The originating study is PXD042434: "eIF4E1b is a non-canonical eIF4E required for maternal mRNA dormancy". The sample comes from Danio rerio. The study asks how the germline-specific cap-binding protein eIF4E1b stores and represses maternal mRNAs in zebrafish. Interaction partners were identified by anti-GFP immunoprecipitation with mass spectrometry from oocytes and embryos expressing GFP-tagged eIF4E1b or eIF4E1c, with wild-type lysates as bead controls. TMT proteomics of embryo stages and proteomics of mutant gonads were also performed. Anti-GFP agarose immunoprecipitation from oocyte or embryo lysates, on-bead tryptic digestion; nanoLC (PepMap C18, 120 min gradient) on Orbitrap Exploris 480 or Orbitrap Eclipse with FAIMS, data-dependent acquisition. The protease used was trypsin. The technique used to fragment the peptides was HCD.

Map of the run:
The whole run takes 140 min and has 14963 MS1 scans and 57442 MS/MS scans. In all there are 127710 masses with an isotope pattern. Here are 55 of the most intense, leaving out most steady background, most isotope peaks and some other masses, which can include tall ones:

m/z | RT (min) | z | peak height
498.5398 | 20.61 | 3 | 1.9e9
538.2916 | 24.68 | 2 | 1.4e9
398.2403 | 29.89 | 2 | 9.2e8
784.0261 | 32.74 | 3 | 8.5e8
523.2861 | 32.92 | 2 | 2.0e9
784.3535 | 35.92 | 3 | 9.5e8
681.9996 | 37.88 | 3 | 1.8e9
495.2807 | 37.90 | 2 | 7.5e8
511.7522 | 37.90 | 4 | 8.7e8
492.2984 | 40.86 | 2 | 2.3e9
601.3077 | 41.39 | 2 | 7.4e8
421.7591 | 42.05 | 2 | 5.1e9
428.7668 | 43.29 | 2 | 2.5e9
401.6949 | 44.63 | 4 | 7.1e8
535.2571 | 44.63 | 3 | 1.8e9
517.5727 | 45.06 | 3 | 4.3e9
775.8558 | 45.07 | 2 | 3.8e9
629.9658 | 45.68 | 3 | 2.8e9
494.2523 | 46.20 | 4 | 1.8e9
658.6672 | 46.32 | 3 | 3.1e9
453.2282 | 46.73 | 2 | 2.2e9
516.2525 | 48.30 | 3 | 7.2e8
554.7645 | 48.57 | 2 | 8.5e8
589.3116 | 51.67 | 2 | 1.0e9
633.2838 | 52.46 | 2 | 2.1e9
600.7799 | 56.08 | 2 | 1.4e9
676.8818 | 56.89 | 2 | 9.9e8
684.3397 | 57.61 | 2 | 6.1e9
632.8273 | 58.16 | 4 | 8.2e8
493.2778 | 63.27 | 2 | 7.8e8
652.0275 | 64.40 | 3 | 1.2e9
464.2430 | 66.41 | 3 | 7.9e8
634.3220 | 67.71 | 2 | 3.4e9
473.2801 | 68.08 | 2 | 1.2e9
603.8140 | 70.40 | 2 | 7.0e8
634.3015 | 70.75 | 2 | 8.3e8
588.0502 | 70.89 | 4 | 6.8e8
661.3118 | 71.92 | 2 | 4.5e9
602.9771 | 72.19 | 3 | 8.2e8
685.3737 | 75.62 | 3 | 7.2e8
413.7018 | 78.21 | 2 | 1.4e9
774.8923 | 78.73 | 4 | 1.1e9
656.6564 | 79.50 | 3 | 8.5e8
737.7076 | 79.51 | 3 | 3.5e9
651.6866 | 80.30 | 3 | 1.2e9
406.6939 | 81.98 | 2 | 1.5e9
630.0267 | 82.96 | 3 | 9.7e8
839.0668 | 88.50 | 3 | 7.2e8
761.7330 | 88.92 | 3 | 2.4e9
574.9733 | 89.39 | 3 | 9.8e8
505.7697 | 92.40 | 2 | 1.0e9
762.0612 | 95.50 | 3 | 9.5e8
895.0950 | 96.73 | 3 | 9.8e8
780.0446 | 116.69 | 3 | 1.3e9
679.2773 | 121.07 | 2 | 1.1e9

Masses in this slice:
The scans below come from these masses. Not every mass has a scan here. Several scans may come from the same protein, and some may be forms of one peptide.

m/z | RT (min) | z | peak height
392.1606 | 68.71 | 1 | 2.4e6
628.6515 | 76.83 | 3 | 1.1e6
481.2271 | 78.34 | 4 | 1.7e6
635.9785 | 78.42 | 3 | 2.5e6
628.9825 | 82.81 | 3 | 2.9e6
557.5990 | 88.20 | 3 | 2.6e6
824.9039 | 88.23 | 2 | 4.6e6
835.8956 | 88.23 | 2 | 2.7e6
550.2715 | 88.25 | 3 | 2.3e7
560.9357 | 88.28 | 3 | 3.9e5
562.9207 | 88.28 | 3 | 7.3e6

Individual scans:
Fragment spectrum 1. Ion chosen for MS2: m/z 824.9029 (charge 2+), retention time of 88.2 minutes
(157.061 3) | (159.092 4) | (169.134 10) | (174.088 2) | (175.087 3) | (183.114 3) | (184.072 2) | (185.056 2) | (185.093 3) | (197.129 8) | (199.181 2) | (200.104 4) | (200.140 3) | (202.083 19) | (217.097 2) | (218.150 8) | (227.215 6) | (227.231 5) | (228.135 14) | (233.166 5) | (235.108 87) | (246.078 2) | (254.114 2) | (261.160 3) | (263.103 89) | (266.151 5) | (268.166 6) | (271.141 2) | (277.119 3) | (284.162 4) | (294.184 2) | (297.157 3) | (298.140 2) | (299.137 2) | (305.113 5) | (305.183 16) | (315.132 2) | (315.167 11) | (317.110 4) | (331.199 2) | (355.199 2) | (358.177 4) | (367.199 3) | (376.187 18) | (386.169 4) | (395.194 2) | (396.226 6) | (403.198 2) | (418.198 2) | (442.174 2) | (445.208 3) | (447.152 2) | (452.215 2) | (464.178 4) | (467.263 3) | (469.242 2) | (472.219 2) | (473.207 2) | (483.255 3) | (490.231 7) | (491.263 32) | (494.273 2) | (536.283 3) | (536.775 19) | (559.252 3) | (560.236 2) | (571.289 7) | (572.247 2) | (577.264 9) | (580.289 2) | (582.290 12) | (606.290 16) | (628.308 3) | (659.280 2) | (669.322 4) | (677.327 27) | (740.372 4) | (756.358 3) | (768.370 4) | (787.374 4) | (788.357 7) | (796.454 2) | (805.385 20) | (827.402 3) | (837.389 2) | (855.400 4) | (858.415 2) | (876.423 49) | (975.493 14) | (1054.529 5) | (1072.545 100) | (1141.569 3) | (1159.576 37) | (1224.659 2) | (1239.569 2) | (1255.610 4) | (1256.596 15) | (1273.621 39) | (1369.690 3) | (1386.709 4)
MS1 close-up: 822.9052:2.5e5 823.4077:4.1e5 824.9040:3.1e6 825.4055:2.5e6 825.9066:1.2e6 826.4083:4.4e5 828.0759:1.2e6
Putative peptide: DFINSPVAQADWSAK (prob. 99%)
What each peak is:
| m/z | ion |
|---|---|
| 159.092 | imm. W |
| 169.134 | PV-CO internal |
| 174.088 | NS-CO internal |
| 184.072 | NS-H2O internal |
| 185.093 | SP internal |
| 197.129 | PV internal |
| 200.104 | AQ internal |
| 200.140 | y2-H2O |
| 202.083 | NS internal |
| 218.150 | y2 |
| 228.135 | IN internal |
| 233.166 | FI-CO internal |
| 235.108 | a2 |
| 261.160 | FI internal |
| 263.103 | b2 |
| 266.151 | SPV-H2O internal |
| 268.166 | PVA internal |
| 271.141 | AQA internal |
| 284.162 | SPV internal |
| 297.157 | INS-H2O internal |
| 299.137 | NSP internal |
| 305.183 | y3 |
| 315.132 | QAD internal |
| 315.167 | INS internal |
| 355.199 | SPVA internal |
| 358.177 | b3-H2O |
| 376.187 | b3 |
| 386.169 | AQAD internal |
| 396.226 | PVAQ internal |
| 403.198 | y7 2+ |
| 467.263 | PVAQA internal |
| 472.219 | b4-H2O |
| 473.207 | b4-NH3 |
| 490.231 | b4 |
| 491.263 | y4 |
| 536.775 | y10 2+ |
| 559.252 | b5-H2O |
| 560.236 | b5-NH3 |
| 571.289 | y11-H2O 2+ |
| 577.264 | b5 |
| 580.289 | y11 2+ |
| 582.290 | PVAQAD internal |
| 606.290 | y5 |
| 628.308 | y12-H2O 2+ |
| 677.327 | y6 |
| 756.358 | b7-NH3 |
| 787.374 | y7-H2O |
| 788.357 | y7-NH3 |
| 805.385 | y7 |
| 827.402 | b8-NH3 |
| 858.415 | y8-H2O |
| 876.423 | y8 |
| 975.493 | y9 |
| 1054.529 | y10-H2O |
| 1072.545 | y10 |
| 1141.569 | y11-H2O |
| 1159.576 | y11 |
| 1255.610 | y12-H2O |
| 1256.596 | y12-NH3 |
| 1273.621 | y12 |
| 1369.690 | y13-NH3 |
| 1386.709 | y13 |

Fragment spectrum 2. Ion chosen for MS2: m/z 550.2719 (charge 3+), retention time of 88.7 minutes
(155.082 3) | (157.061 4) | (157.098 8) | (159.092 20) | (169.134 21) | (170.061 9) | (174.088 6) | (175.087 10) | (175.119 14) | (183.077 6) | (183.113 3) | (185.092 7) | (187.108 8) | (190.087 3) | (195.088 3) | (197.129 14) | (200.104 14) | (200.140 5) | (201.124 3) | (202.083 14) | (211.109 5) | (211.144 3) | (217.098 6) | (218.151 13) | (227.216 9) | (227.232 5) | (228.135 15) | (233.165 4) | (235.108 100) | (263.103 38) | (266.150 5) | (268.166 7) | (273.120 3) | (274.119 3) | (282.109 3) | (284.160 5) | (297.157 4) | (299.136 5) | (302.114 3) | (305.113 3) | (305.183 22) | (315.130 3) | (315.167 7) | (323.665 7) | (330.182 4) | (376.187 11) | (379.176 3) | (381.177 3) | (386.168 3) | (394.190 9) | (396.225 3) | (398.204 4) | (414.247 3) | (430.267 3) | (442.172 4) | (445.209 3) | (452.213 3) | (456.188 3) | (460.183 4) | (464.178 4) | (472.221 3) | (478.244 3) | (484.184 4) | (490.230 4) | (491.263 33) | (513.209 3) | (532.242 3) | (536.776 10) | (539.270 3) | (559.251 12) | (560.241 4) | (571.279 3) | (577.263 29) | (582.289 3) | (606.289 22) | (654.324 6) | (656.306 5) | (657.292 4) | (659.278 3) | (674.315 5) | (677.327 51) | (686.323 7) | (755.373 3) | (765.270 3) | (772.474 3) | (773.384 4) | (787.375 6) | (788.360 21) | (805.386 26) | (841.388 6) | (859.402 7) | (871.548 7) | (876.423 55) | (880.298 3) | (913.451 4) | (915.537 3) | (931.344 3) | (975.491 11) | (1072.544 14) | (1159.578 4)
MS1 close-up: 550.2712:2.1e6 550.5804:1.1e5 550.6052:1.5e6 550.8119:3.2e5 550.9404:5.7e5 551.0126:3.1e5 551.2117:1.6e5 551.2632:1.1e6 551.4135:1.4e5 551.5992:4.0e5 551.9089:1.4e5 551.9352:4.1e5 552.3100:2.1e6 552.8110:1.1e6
Same neutral mass as scan 1, in a different charge state. The peaks in common include scan 1's y5, y6, y7, y8, y9, y10, y10 2+ and y11.
Putative peptide: DFINSPVAQADWSAK (prob. 99%)
What each peak is:
| m/z | ion |
|---|---|
| 157.098 | SP-CO internal |
| 159.092 | imm. W |
| 169.134 | PV-CO internal |
| 174.088 | NS-CO internal |
| 185.092 | SP internal |
| 197.129 | PV internal |
| 200.104 | AQ internal |
| 200.140 | y2-H2O |
| 201.124 | y2-NH3 |
| 202.083 | NS internal |
| 218.151 | y2 |
| 228.135 | IN internal |
| 235.108 | a2 |
| 263.103 | b2 |
| 266.150 | SPV-H2O internal |
| 268.166 | PVA internal |
| 274.119 | WS internal |
| 284.160 | SPV internal |
| 297.157 | INS-H2O internal |
| 299.136 | NSP internal |
| 302.114 | DW internal |
| 305.183 | y3 |
| 315.130 | QAD internal |
| 315.167 | INS internal |
| 376.187 | b3 |
| 386.168 | AQAD internal |
| 394.190 | y7-H2O 2+ |
| 396.225 | PVAQ internal |
| 398.204 | NSPV internal |
| 460.183 | ADWS internal |
| 472.221 | b4-H2O |
| 490.230 | b4 |
| 491.263 | y4 |
| 536.776 | y10 2+ |
| 559.251 | b5-H2O |
| 560.241 | b5-NH3 |
| 577.263 | b5 |
| 582.289 | PVAQAD internal |
| 606.289 | y5 |
| 656.306 | b6-H2O |
| 657.292 | b6-NH3 |
| 674.315 | b6 |
| 677.327 | y6 |
| 755.373 | b7-H2O |
| 773.384 | b7 |
| 787.375 | y7-H2O |
| 788.360 | y7-NH3 |
| 805.386 | y7 |
| 859.402 | y8-NH3 |
| 876.423 | y8 |
| 975.491 | y9 |
| 1072.544 | y10 |
| 1159.578 | y11 |

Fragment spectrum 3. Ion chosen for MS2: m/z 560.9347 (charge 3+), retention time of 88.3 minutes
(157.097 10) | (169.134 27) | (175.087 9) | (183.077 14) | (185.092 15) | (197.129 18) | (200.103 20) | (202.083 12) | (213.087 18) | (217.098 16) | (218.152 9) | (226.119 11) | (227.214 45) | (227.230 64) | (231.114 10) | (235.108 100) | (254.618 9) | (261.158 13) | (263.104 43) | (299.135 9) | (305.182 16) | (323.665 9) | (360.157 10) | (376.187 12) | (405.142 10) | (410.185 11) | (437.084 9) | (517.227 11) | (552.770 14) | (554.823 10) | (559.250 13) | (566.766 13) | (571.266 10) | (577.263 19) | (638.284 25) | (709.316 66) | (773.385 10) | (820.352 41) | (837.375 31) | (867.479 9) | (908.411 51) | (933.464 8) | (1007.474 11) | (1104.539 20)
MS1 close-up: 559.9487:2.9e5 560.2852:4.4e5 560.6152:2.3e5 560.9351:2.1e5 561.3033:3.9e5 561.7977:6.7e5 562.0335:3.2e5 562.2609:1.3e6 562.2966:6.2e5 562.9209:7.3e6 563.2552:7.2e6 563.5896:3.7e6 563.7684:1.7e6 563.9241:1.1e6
Relative to scan 2, this peptide measures about 31.99 Da heavier. Shared peaks include scan 2's b2, b3, b5, b7, y2 and y3. Shifted by that mass: that scan's y5 to 638.284, y6 to 709.316, y7 to 837.375, y8 to 908.411, y9 to 1007.474.
Putative peptide: DFINSPVAQADW(diox)SAK (prob. 90%)
What each peak is:
| m/z | ion |
|---|---|
| 157.097 | SP-CO internal |
| 169.134 | PV-CO internal |
| 185.092 | SP internal |
| 197.129 | PV internal |
| 200.103 | AQ internal |
| 202.083 | NS internal |
| 218.152 | y2 |
| 235.108 | a2 |
| 263.104 | b2 |
| 299.135 | NSP internal |
| 305.182 | y3 |
| 376.187 | b3 |
| 405.142 | ADW(diox) internal |
| 410.185 | y7-H2O 2+ |
| 552.770 | y10 2+ |
| 559.250 | b5-H2O |
| 577.263 | b5 |
| 638.284 | y5 |
| 709.316 | y6 |
| 773.385 | b7 |
| 820.352 | y7-NH3 |
| 837.375 | y7 |
| 908.411 | y8 |
| 1007.474 | y9 |
| 1104.539 | y10 |

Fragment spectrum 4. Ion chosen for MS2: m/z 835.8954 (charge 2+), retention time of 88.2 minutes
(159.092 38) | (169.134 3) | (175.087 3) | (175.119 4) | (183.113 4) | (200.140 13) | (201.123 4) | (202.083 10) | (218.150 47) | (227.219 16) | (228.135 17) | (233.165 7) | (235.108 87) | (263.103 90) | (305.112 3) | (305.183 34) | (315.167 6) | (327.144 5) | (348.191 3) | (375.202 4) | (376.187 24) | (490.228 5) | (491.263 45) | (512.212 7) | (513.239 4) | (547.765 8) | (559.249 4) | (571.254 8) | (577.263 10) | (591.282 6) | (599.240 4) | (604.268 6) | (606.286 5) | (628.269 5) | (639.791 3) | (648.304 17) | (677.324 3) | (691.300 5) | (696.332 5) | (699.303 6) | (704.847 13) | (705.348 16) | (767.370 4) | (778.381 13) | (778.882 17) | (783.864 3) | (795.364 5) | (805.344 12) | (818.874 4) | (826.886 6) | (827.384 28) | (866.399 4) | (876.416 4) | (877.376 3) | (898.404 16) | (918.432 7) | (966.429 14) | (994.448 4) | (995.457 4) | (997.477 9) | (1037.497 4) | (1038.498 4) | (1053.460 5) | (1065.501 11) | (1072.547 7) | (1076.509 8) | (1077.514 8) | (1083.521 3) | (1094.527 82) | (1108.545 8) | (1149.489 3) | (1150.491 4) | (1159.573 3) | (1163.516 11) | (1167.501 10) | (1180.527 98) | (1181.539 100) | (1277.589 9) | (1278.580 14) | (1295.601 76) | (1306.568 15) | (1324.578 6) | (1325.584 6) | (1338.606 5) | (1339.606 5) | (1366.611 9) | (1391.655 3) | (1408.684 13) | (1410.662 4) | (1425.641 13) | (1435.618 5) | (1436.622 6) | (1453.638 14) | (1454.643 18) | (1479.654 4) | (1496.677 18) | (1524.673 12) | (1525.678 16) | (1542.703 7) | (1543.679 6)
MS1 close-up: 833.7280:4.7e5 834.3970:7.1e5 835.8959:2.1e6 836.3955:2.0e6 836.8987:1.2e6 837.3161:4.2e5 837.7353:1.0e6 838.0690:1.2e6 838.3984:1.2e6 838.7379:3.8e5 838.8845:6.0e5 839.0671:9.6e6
Putative peptide: not identified

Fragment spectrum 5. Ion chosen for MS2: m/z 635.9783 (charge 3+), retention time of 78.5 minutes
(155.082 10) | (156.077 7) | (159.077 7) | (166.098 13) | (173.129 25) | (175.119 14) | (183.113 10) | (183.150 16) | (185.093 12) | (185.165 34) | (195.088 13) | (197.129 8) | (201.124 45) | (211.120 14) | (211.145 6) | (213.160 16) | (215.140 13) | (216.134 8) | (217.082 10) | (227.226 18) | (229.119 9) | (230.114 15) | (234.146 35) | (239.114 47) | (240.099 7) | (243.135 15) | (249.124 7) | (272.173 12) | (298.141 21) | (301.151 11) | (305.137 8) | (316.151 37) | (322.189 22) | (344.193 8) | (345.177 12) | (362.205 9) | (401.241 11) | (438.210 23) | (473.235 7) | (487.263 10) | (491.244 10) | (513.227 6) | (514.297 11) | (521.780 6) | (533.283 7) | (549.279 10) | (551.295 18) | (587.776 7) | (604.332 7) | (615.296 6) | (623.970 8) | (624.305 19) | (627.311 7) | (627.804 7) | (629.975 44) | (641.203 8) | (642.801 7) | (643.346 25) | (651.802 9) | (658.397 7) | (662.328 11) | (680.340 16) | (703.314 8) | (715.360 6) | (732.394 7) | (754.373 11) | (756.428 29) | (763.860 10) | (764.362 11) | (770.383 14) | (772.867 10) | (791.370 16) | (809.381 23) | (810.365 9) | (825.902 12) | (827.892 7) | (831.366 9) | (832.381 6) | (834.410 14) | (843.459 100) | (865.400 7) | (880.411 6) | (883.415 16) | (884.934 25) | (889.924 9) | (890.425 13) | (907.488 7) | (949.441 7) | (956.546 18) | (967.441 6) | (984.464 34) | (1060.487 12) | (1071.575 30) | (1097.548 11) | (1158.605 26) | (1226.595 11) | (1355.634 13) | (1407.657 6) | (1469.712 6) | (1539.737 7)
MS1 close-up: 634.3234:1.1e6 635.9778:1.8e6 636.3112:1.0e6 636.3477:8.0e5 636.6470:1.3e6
Putative peptide: HTQALEELTEQLEQSK, carrying a sodium ion in place of a proton (+21.982 Da) at an undetermined site (prob. 90%)
What each peak is:
| m/z | ion |
|---|---|
| 211.120 | a2 |
| 216.134 | y2-H2O |
| 234.146 | y2 |
| 239.114 | b2 |
| 301.151 | TQA internal |
| 344.193 | y3-H2O |
| 345.177 | y3-NH3 |
| 362.205 | y3 |
| 438.210 | b4 |
| 473.235 | y4-H2O |
| 491.244 | y4 |
| 533.283 | b5-H2O |
| 549.279 | y9 2+ |
| 551.295 | b5 |
| 587.776 | b10 2+ |
| 604.332 | y5 |
| 629.975 | parent-H2O 3+ |
| 642.801 | b11-H2O 2+ |
| 651.802 | b11 2+ |
| 662.328 | b6-H2O |
| 680.340 | b6 |
| 715.360 | y6-NH3 |
| 732.394 | y6 |
| 763.860 | b13-H2O 2+ |
| 764.362 | b13-H2O 2+ isotope |
| 770.383 | y13 2+ |
| 772.867 | b13 2+ |
| 791.370 | b7-H2O |
| 809.381 | b7 |
| 825.902 | y14-NH3 2+ |
| 827.892 | b14-H2O 2+ |
| 834.410 | y14 2+ |
| 865.400 | y7-H2O |
| 880.411 | b15 2+ |
| 883.415 | y7 |
| 884.934 | y15 2+ |
| 967.441 | y8-NH3 |
| 984.464 | y8 |
| 1097.548 | y9 |
| 1226.595 | y10 |
| 1355.634 | y11 |

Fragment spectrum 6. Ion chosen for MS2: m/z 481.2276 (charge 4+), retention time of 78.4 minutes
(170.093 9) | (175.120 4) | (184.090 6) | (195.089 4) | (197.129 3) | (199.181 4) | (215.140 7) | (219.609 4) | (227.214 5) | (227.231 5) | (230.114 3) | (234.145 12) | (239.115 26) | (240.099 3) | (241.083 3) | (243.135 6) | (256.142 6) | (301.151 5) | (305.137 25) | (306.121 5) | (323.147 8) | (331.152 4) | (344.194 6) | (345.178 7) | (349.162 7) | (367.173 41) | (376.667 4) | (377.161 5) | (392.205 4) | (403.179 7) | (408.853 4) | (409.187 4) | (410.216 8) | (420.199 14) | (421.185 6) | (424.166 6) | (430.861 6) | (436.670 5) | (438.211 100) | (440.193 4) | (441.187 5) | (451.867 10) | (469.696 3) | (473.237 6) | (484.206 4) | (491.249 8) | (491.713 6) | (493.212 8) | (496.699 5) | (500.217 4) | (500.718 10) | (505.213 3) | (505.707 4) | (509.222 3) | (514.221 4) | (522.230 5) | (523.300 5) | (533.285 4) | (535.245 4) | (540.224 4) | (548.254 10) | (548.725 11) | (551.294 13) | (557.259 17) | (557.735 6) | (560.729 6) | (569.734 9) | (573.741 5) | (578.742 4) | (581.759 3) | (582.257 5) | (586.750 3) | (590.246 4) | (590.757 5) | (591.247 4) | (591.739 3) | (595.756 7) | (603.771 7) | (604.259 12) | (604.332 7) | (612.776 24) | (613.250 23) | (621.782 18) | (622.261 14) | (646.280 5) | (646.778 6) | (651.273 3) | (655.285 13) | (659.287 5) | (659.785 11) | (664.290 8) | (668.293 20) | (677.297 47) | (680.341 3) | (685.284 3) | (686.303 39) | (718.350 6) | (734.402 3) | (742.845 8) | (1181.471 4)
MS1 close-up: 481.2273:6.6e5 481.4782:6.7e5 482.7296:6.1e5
Compared with scan 5, the neutral mass is about 15.97 Da heavier. Shared peaks include that scan's b2, b4, b5, b6, y2, y4 and y5. Moved by the same mass, divided by the ion's charge: that scan's b10 2+ to 595.756, b11 2+ to 659.785, y9 2+ to 557.259.
Putative peptide: HTQALEELTEQLEQSK plus a calcium ion in place of two protons (+37.947 Da), site not determined (prob. 90%)
What each peak is:
| m/z | ion |
|---|---|
| 184.090 | b3 2+ |
| 197.129 | LT-H2O internal |
| 215.140 | LT internal |
| 219.609 | b4 2+ |
| 230.114 | TQ internal |
| 234.145 | y2 |
| 239.115 | b2 |
| 243.135 | LE internal |
| 301.151 | TQA internal |
| 344.194 | y3-H2O |
| 345.178 | y3-NH3 |
| 349.162 | b3-H2O |
| 367.173 | b3 |
| 410.216 | a4 |
| 420.199 | b4-H2O |
| 421.185 | b4-NH3 |
| 438.211 | b4 |
| 441.187 | y7-H2O 2+ |
| 473.237 | y4-H2O |
| 491.249 | y4 |
| 491.713 | y8-H2O 2+ |
| 500.718 | y8 2+ |
| 523.300 | a5 |
| 533.285 | b5-H2O |
| 548.254 | y9-H2O 2+ |
| 551.294 | b5 |
| 557.259 | y9 2+ |
| 586.750 | b10-H2O 2+ |
| 595.756 | b10 2+ |
| 604.332 | y5 |
| 612.776 | y10-H2O 2+ |
| 621.782 | y10 2+ |
| 651.273 | b11-NH3 2+ |
| 659.785 | b11 2+ |
| 677.297 | y11-H2O 2+ |
| 680.341 | b6 |
| 686.303 | y11 2+ |
| 742.845 | y12 2+ |

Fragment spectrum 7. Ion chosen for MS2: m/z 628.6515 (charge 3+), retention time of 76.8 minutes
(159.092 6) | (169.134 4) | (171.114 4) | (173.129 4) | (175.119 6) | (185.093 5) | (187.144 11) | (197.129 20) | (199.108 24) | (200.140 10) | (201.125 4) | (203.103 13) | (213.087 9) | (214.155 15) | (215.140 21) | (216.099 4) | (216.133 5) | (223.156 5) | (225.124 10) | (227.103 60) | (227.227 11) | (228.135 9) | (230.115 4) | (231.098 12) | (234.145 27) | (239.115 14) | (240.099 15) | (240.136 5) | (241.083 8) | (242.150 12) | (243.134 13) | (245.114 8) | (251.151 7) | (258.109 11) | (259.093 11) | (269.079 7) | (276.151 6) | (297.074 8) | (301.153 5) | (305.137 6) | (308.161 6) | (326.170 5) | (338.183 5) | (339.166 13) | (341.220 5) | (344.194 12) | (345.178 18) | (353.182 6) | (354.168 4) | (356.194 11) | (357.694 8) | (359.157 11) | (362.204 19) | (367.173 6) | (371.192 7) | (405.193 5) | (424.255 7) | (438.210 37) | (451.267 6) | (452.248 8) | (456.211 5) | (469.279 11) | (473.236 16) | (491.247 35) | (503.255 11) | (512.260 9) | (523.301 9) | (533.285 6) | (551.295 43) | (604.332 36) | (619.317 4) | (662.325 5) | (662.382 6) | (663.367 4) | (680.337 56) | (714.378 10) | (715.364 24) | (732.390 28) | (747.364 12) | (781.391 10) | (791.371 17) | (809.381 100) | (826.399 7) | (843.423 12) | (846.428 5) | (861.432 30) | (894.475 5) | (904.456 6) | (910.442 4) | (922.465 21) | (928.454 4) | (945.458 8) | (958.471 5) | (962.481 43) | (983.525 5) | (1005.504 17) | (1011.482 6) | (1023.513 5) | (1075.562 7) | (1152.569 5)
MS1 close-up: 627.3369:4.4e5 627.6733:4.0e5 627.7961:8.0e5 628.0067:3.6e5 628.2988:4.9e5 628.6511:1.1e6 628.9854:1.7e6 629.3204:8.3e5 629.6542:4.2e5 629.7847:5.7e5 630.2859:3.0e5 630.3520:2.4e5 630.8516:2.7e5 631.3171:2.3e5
Compared with scan 5, the neutral mass is about 21.98 Da lighter. Recurring here: that scan's b5, b6, b7, y2, y3, y4, y5 and y6. Moved by the same mass: scan 5's y7 to 861.432, y8 to 962.481, y9 to 1075.562.
Putative peptide: HTQALEELTEQLEQSK (prob. 99%)
What each peak is:
| m/z | ion |
|---|---|
| 187.144 | LT-CO internal |
| 197.129 | LT-H2O internal |
| 203.103 | TE-CO internal |
| 213.087 | TE-H2O internal |
| 214.155 | QL-CO internal |
| 215.140 | LT internal |
| 216.099 | QS internal |
| 216.133 | y2-H2O |
| 225.124 | LE-H2O internal |
| 230.115 | TQ internal |
| 231.098 | TE internal |
| 234.145 | y2 |
| 239.115 | b2 |
| 240.099 | EQ-H2O internal |
| 241.083 | EE-H2O internal |
| 242.150 | QL internal |
| 243.134 | LE internal |
| 258.109 | EQ internal |
| 259.093 | EE internal |
| 276.151 | b5 2+ |
| 301.153 | TQA internal |
| 344.194 | y3-H2O |
| 345.178 | y3-NH3 |
| 353.182 | EQL-H2O internal |
| 357.694 | y6-H2O 2+ |
| 359.157 | TEQ internal |
| 362.204 | y3 |
| 367.173 | b3 |
| 371.192 | EQL internal |
| 405.193 | b7 2+ |
| 438.210 | b4 |
| 473.236 | y4-H2O |
| 491.247 | y4 |
| 503.255 | b9-H2O 2+ |
| 512.260 | b9 2+ |
| 523.301 | a5 |
| 533.285 | b5-H2O |
| 551.295 | b5 |
| 604.332 | y5 |
| 662.325 | b6-H2O |
| 680.337 | b6 |
| 714.378 | y6-H2O |
| 715.364 | y6-NH3 |
| 732.390 | y6 |
| 791.371 | b7-H2O |
| 809.381 | b7 |
| 843.423 | y7-H2O |
| 861.432 | y7 |
| 894.475 | a8 |
| 904.456 | b8-H2O |
| 922.465 | b8 |
| 945.458 | y8-NH3 |
| 962.481 | y8 |
| 1005.504 | b9-H2O |
| 1023.513 | b9 |
| 1075.562 | y9 |

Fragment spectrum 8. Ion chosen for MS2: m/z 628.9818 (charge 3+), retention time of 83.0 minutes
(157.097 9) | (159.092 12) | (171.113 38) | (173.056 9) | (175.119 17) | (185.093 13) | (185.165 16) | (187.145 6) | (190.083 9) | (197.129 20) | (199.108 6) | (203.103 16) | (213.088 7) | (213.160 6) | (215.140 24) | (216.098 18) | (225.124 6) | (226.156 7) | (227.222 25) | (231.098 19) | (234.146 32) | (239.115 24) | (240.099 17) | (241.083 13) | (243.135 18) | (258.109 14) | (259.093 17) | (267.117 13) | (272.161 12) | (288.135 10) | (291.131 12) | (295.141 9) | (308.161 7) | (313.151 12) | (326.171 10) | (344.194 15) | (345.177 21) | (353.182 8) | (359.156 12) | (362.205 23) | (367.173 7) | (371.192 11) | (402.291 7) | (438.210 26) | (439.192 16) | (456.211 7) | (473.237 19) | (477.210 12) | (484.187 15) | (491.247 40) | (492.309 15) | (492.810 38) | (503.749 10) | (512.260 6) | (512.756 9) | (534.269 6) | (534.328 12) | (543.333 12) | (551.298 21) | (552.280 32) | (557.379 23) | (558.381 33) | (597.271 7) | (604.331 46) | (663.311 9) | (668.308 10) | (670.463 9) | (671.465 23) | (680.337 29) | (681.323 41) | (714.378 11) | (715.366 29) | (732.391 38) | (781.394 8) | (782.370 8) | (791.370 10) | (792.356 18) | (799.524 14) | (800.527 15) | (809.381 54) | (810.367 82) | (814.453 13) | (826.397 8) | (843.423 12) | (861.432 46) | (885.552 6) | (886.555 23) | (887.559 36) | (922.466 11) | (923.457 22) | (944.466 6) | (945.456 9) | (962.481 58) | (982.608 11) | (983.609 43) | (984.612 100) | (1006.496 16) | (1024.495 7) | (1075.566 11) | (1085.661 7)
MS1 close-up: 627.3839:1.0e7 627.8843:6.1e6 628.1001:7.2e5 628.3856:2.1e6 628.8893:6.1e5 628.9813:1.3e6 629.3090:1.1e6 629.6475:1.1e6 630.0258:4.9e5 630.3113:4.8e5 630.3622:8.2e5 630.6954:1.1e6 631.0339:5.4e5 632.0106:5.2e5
Compared with scan 7, the neutral mass is about 0.99 Da heavier. Shared peaks include scan 7's y2, y3, y4, y5, y6, y7, y8 and y9. Shifted by that mass: that scan's b4 to 439.192, b5 to 552.280, b6 to 681.323, b7 to 810.367, b8 to 923.457.
Putative peptide: HTQ(deam)ALEELTEQLEQSK (prob. 55%); else HTQALEELTEQLEQSK picked at isotope +1 (prob. 15%); else something unlisted (prob. 30%)
The 1 Da shift has two readings: isotope or deamidation.
What each peak is (top candidate):
| m/z | ion |
|---|---|
| 234.146 | y2 |
| 239.115 | b2 |
| 344.194 | y3-H2O |
| 345.177 | y3-NH3 |
| 353.182 | EQL-H2O internal |
| 359.156 | TEQ internal |
| 362.205 | y3 |
| 371.192 | EQL internal |
| 439.192 | b4 |
| 473.237 | y4-H2O |
| 491.247 | y4 |
| 503.749 | b9-H2O 2+ |
| 512.756 | b9 2+ |
| 534.269 | b5-H2O |
| 552.280 | b5 |
| 604.331 | y5 |
| 663.311 | b6-H2O |
| 681.323 | b6 |
| 714.378 | y6-H2O |
| 715.366 | y6-NH3 |
| 732.391 | y6 |
| 782.370 | a7 |
| 792.356 | b7-H2O |
| 810.367 | b7 |
| 826.397 | b14 2+ |
| 843.423 | y7-H2O |
| 861.432 | y7 |
| 923.457 | b8 |
| 944.466 | y8-H2O |
| 945.456 | y8-NH3 |
| 962.481 | y8 |
| 1006.496 | b9-H2O |
| 1024.495 | b9 |
| 1075.566 | y9 |

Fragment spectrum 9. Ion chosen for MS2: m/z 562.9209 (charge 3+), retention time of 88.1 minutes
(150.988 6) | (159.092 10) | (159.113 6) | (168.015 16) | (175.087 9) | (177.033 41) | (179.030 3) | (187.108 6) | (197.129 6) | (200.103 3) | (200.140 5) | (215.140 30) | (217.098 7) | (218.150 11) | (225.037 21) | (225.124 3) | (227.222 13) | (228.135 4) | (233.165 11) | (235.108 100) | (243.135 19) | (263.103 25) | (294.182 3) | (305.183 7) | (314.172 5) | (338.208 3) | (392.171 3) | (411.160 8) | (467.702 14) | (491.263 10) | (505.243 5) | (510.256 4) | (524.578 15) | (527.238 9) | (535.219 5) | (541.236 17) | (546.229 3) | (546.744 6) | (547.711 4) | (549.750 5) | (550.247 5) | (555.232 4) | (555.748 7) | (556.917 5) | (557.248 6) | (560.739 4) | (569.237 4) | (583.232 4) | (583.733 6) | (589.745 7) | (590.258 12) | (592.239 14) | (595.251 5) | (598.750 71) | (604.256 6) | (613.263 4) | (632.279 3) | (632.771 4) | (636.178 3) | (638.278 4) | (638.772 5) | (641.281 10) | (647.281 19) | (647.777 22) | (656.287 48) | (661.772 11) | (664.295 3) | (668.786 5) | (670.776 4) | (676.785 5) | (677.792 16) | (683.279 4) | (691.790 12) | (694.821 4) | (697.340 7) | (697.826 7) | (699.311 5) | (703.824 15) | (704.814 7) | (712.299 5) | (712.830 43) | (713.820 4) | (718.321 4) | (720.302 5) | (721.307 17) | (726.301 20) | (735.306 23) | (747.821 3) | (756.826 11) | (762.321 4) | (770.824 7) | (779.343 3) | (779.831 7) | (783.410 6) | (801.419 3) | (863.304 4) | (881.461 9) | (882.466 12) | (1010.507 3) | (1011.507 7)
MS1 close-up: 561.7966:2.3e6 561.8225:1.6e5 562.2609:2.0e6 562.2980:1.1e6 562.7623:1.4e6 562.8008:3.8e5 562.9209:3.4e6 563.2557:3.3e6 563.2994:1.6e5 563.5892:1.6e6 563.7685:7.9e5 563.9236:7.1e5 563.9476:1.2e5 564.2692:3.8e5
Putative peptide: not identified

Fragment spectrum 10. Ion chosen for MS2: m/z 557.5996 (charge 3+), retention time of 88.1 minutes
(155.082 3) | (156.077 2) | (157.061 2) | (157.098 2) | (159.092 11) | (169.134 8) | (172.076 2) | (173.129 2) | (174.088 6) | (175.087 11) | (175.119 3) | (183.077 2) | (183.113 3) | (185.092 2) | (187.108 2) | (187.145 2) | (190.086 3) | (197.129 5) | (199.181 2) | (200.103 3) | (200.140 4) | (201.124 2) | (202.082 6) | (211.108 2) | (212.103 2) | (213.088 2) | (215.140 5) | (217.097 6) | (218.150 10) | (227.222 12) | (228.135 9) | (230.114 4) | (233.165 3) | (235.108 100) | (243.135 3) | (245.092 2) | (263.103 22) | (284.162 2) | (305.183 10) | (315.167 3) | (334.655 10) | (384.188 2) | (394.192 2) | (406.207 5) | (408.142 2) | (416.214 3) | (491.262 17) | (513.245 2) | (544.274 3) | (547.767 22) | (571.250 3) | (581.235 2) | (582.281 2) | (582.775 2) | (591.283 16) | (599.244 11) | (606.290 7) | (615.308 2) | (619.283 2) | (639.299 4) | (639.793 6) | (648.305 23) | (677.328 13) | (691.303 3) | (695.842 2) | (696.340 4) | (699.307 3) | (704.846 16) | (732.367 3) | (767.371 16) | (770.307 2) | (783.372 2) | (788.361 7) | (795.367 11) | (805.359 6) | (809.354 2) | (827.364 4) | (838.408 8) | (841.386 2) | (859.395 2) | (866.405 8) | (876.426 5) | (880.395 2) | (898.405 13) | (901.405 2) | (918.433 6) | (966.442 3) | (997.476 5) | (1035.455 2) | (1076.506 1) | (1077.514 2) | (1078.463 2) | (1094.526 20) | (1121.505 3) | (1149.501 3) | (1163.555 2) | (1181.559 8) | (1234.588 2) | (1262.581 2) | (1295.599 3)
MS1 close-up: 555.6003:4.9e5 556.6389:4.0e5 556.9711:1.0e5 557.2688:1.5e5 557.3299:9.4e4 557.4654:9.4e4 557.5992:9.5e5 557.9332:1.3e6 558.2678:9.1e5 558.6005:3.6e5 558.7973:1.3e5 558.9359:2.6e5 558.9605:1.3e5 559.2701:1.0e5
Putative peptide: unassigned

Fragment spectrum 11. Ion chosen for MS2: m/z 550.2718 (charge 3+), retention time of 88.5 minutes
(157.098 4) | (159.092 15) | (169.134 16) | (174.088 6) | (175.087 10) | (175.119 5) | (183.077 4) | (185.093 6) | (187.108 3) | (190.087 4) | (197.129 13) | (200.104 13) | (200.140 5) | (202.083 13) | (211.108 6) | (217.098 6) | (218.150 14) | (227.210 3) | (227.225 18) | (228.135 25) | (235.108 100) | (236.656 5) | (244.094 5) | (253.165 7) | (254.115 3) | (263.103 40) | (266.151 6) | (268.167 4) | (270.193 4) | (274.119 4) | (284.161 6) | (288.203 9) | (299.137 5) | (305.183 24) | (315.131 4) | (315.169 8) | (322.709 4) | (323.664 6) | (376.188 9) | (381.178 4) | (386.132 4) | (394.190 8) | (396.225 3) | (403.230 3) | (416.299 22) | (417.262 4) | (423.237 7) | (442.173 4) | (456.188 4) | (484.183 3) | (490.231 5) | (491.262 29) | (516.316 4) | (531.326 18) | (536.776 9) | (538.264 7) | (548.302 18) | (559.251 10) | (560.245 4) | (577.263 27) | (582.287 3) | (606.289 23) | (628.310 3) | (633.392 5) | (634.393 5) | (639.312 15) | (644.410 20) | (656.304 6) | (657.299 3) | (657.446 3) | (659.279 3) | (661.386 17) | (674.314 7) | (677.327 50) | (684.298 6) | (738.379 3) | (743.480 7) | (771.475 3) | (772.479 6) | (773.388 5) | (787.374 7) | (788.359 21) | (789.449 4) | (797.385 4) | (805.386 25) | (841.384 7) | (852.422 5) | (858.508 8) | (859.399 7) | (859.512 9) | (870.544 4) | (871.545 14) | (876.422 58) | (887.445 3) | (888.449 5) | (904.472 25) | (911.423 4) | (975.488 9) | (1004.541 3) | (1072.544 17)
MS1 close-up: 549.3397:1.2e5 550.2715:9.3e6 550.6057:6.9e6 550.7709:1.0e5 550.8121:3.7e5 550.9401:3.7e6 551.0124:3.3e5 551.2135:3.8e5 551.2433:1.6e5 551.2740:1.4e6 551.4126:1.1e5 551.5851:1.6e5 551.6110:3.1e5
The same precursor as scan 2 and at about the same time. The peaks in common include scan 2's y4, y5, y6, y7, y8, y9, y10 and y10 2+.
Putative peptide: DFINSPVAQADWSAK (prob. 99%)
What each peak is:
| m/z | ion |
|---|---|
| 157.098 | SP-CO internal |
| 159.092 | imm. W |
| 169.134 | PV-CO internal |
| 174.088 | NS-CO internal |
| 185.093 | SP internal |
| 197.129 | PV internal |
| 200.104 | AQ internal |
| 200.140 | y2-H2O |
| 202.083 | NS internal |
| 218.150 | y2 |
| 228.135 | IN internal |
| 235.108 | a2 |
| 263.103 | b2 |
| 266.151 | SPV-H2O internal |
| 268.167 | PVA internal |
| 274.119 | WS internal |
| 284.161 | SPV internal |
| 299.137 | NSP internal |
| 305.183 | y3 |
| 315.131 | QAD internal |
| 315.169 | INS internal |
| 376.188 | b3 |
| 394.190 | y7-H2O 2+ |
| 396.225 | PVAQ internal |
| 490.231 | b4 |
| 491.262 | y4 |
| 536.776 | y10 2+ |
| 559.251 | b5-H2O |
| 577.263 | b5 |
| 582.287 | PVAQAD internal |
| 606.289 | y5 |
| 628.310 | y12-H2O 2+ |
| 656.304 | b6-H2O |
| 674.314 | b6 |
| 677.327 | y6 |
| 773.388 | b7 |
| 787.374 | y7-H2O |
| 788.359 | y7-NH3 |
| 805.386 | y7 |
| 859.399 | y8-NH3 |
| 876.422 | y8 |
| 975.488 | y9 |
| 1072.544 | y10 |
Likely also present: IRFMLQDVLDLRK, charge 3, m/z 549.65; its peaks: b2 270.193, y3 416.299, b3 417.262, y4 531.326, b4 548.302, y5 644.410, b5 661.386, y6 743.480, b6 789.449, y7 858.508, b7 904.472

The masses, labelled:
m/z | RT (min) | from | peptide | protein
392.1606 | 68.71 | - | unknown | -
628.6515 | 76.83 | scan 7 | HTQALEELTEQLEQSK | a variant or close relative of myh11a
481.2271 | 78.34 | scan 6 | HTQALEELTEQLEQSK + a calcium ion in place of two protons (+37.947 Da) (site open) | a variant or close relative of myh11a
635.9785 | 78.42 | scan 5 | HTQALEELTEQLEQSK plus a sodium ion in place of a proton (+21.982 Da), site not determined | a variant or close relative of myh11a
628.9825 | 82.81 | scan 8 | HTQ(deam)ALEELTEQLEQSK (uncertain) | a variant or close relative of myh11a, if the peptide is right
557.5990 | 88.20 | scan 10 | unknown | -
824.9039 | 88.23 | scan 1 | DFINSPVAQADWSAK | myh11a
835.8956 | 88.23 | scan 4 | unknown | -
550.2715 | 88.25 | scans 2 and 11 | DFINSPVAQADWSAK | myh11a
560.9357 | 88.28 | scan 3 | DFINSPVAQADW(diox)SAK | myh11a
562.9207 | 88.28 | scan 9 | unknown | -

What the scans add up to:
- Scans 1, 2, 3, 5, 6, 7 and 11: 2 peptides of Myosin-11a isoform X1 (myh11a, A0A8M9QFE6) or of its close relatives. Scan 8 may belong here too.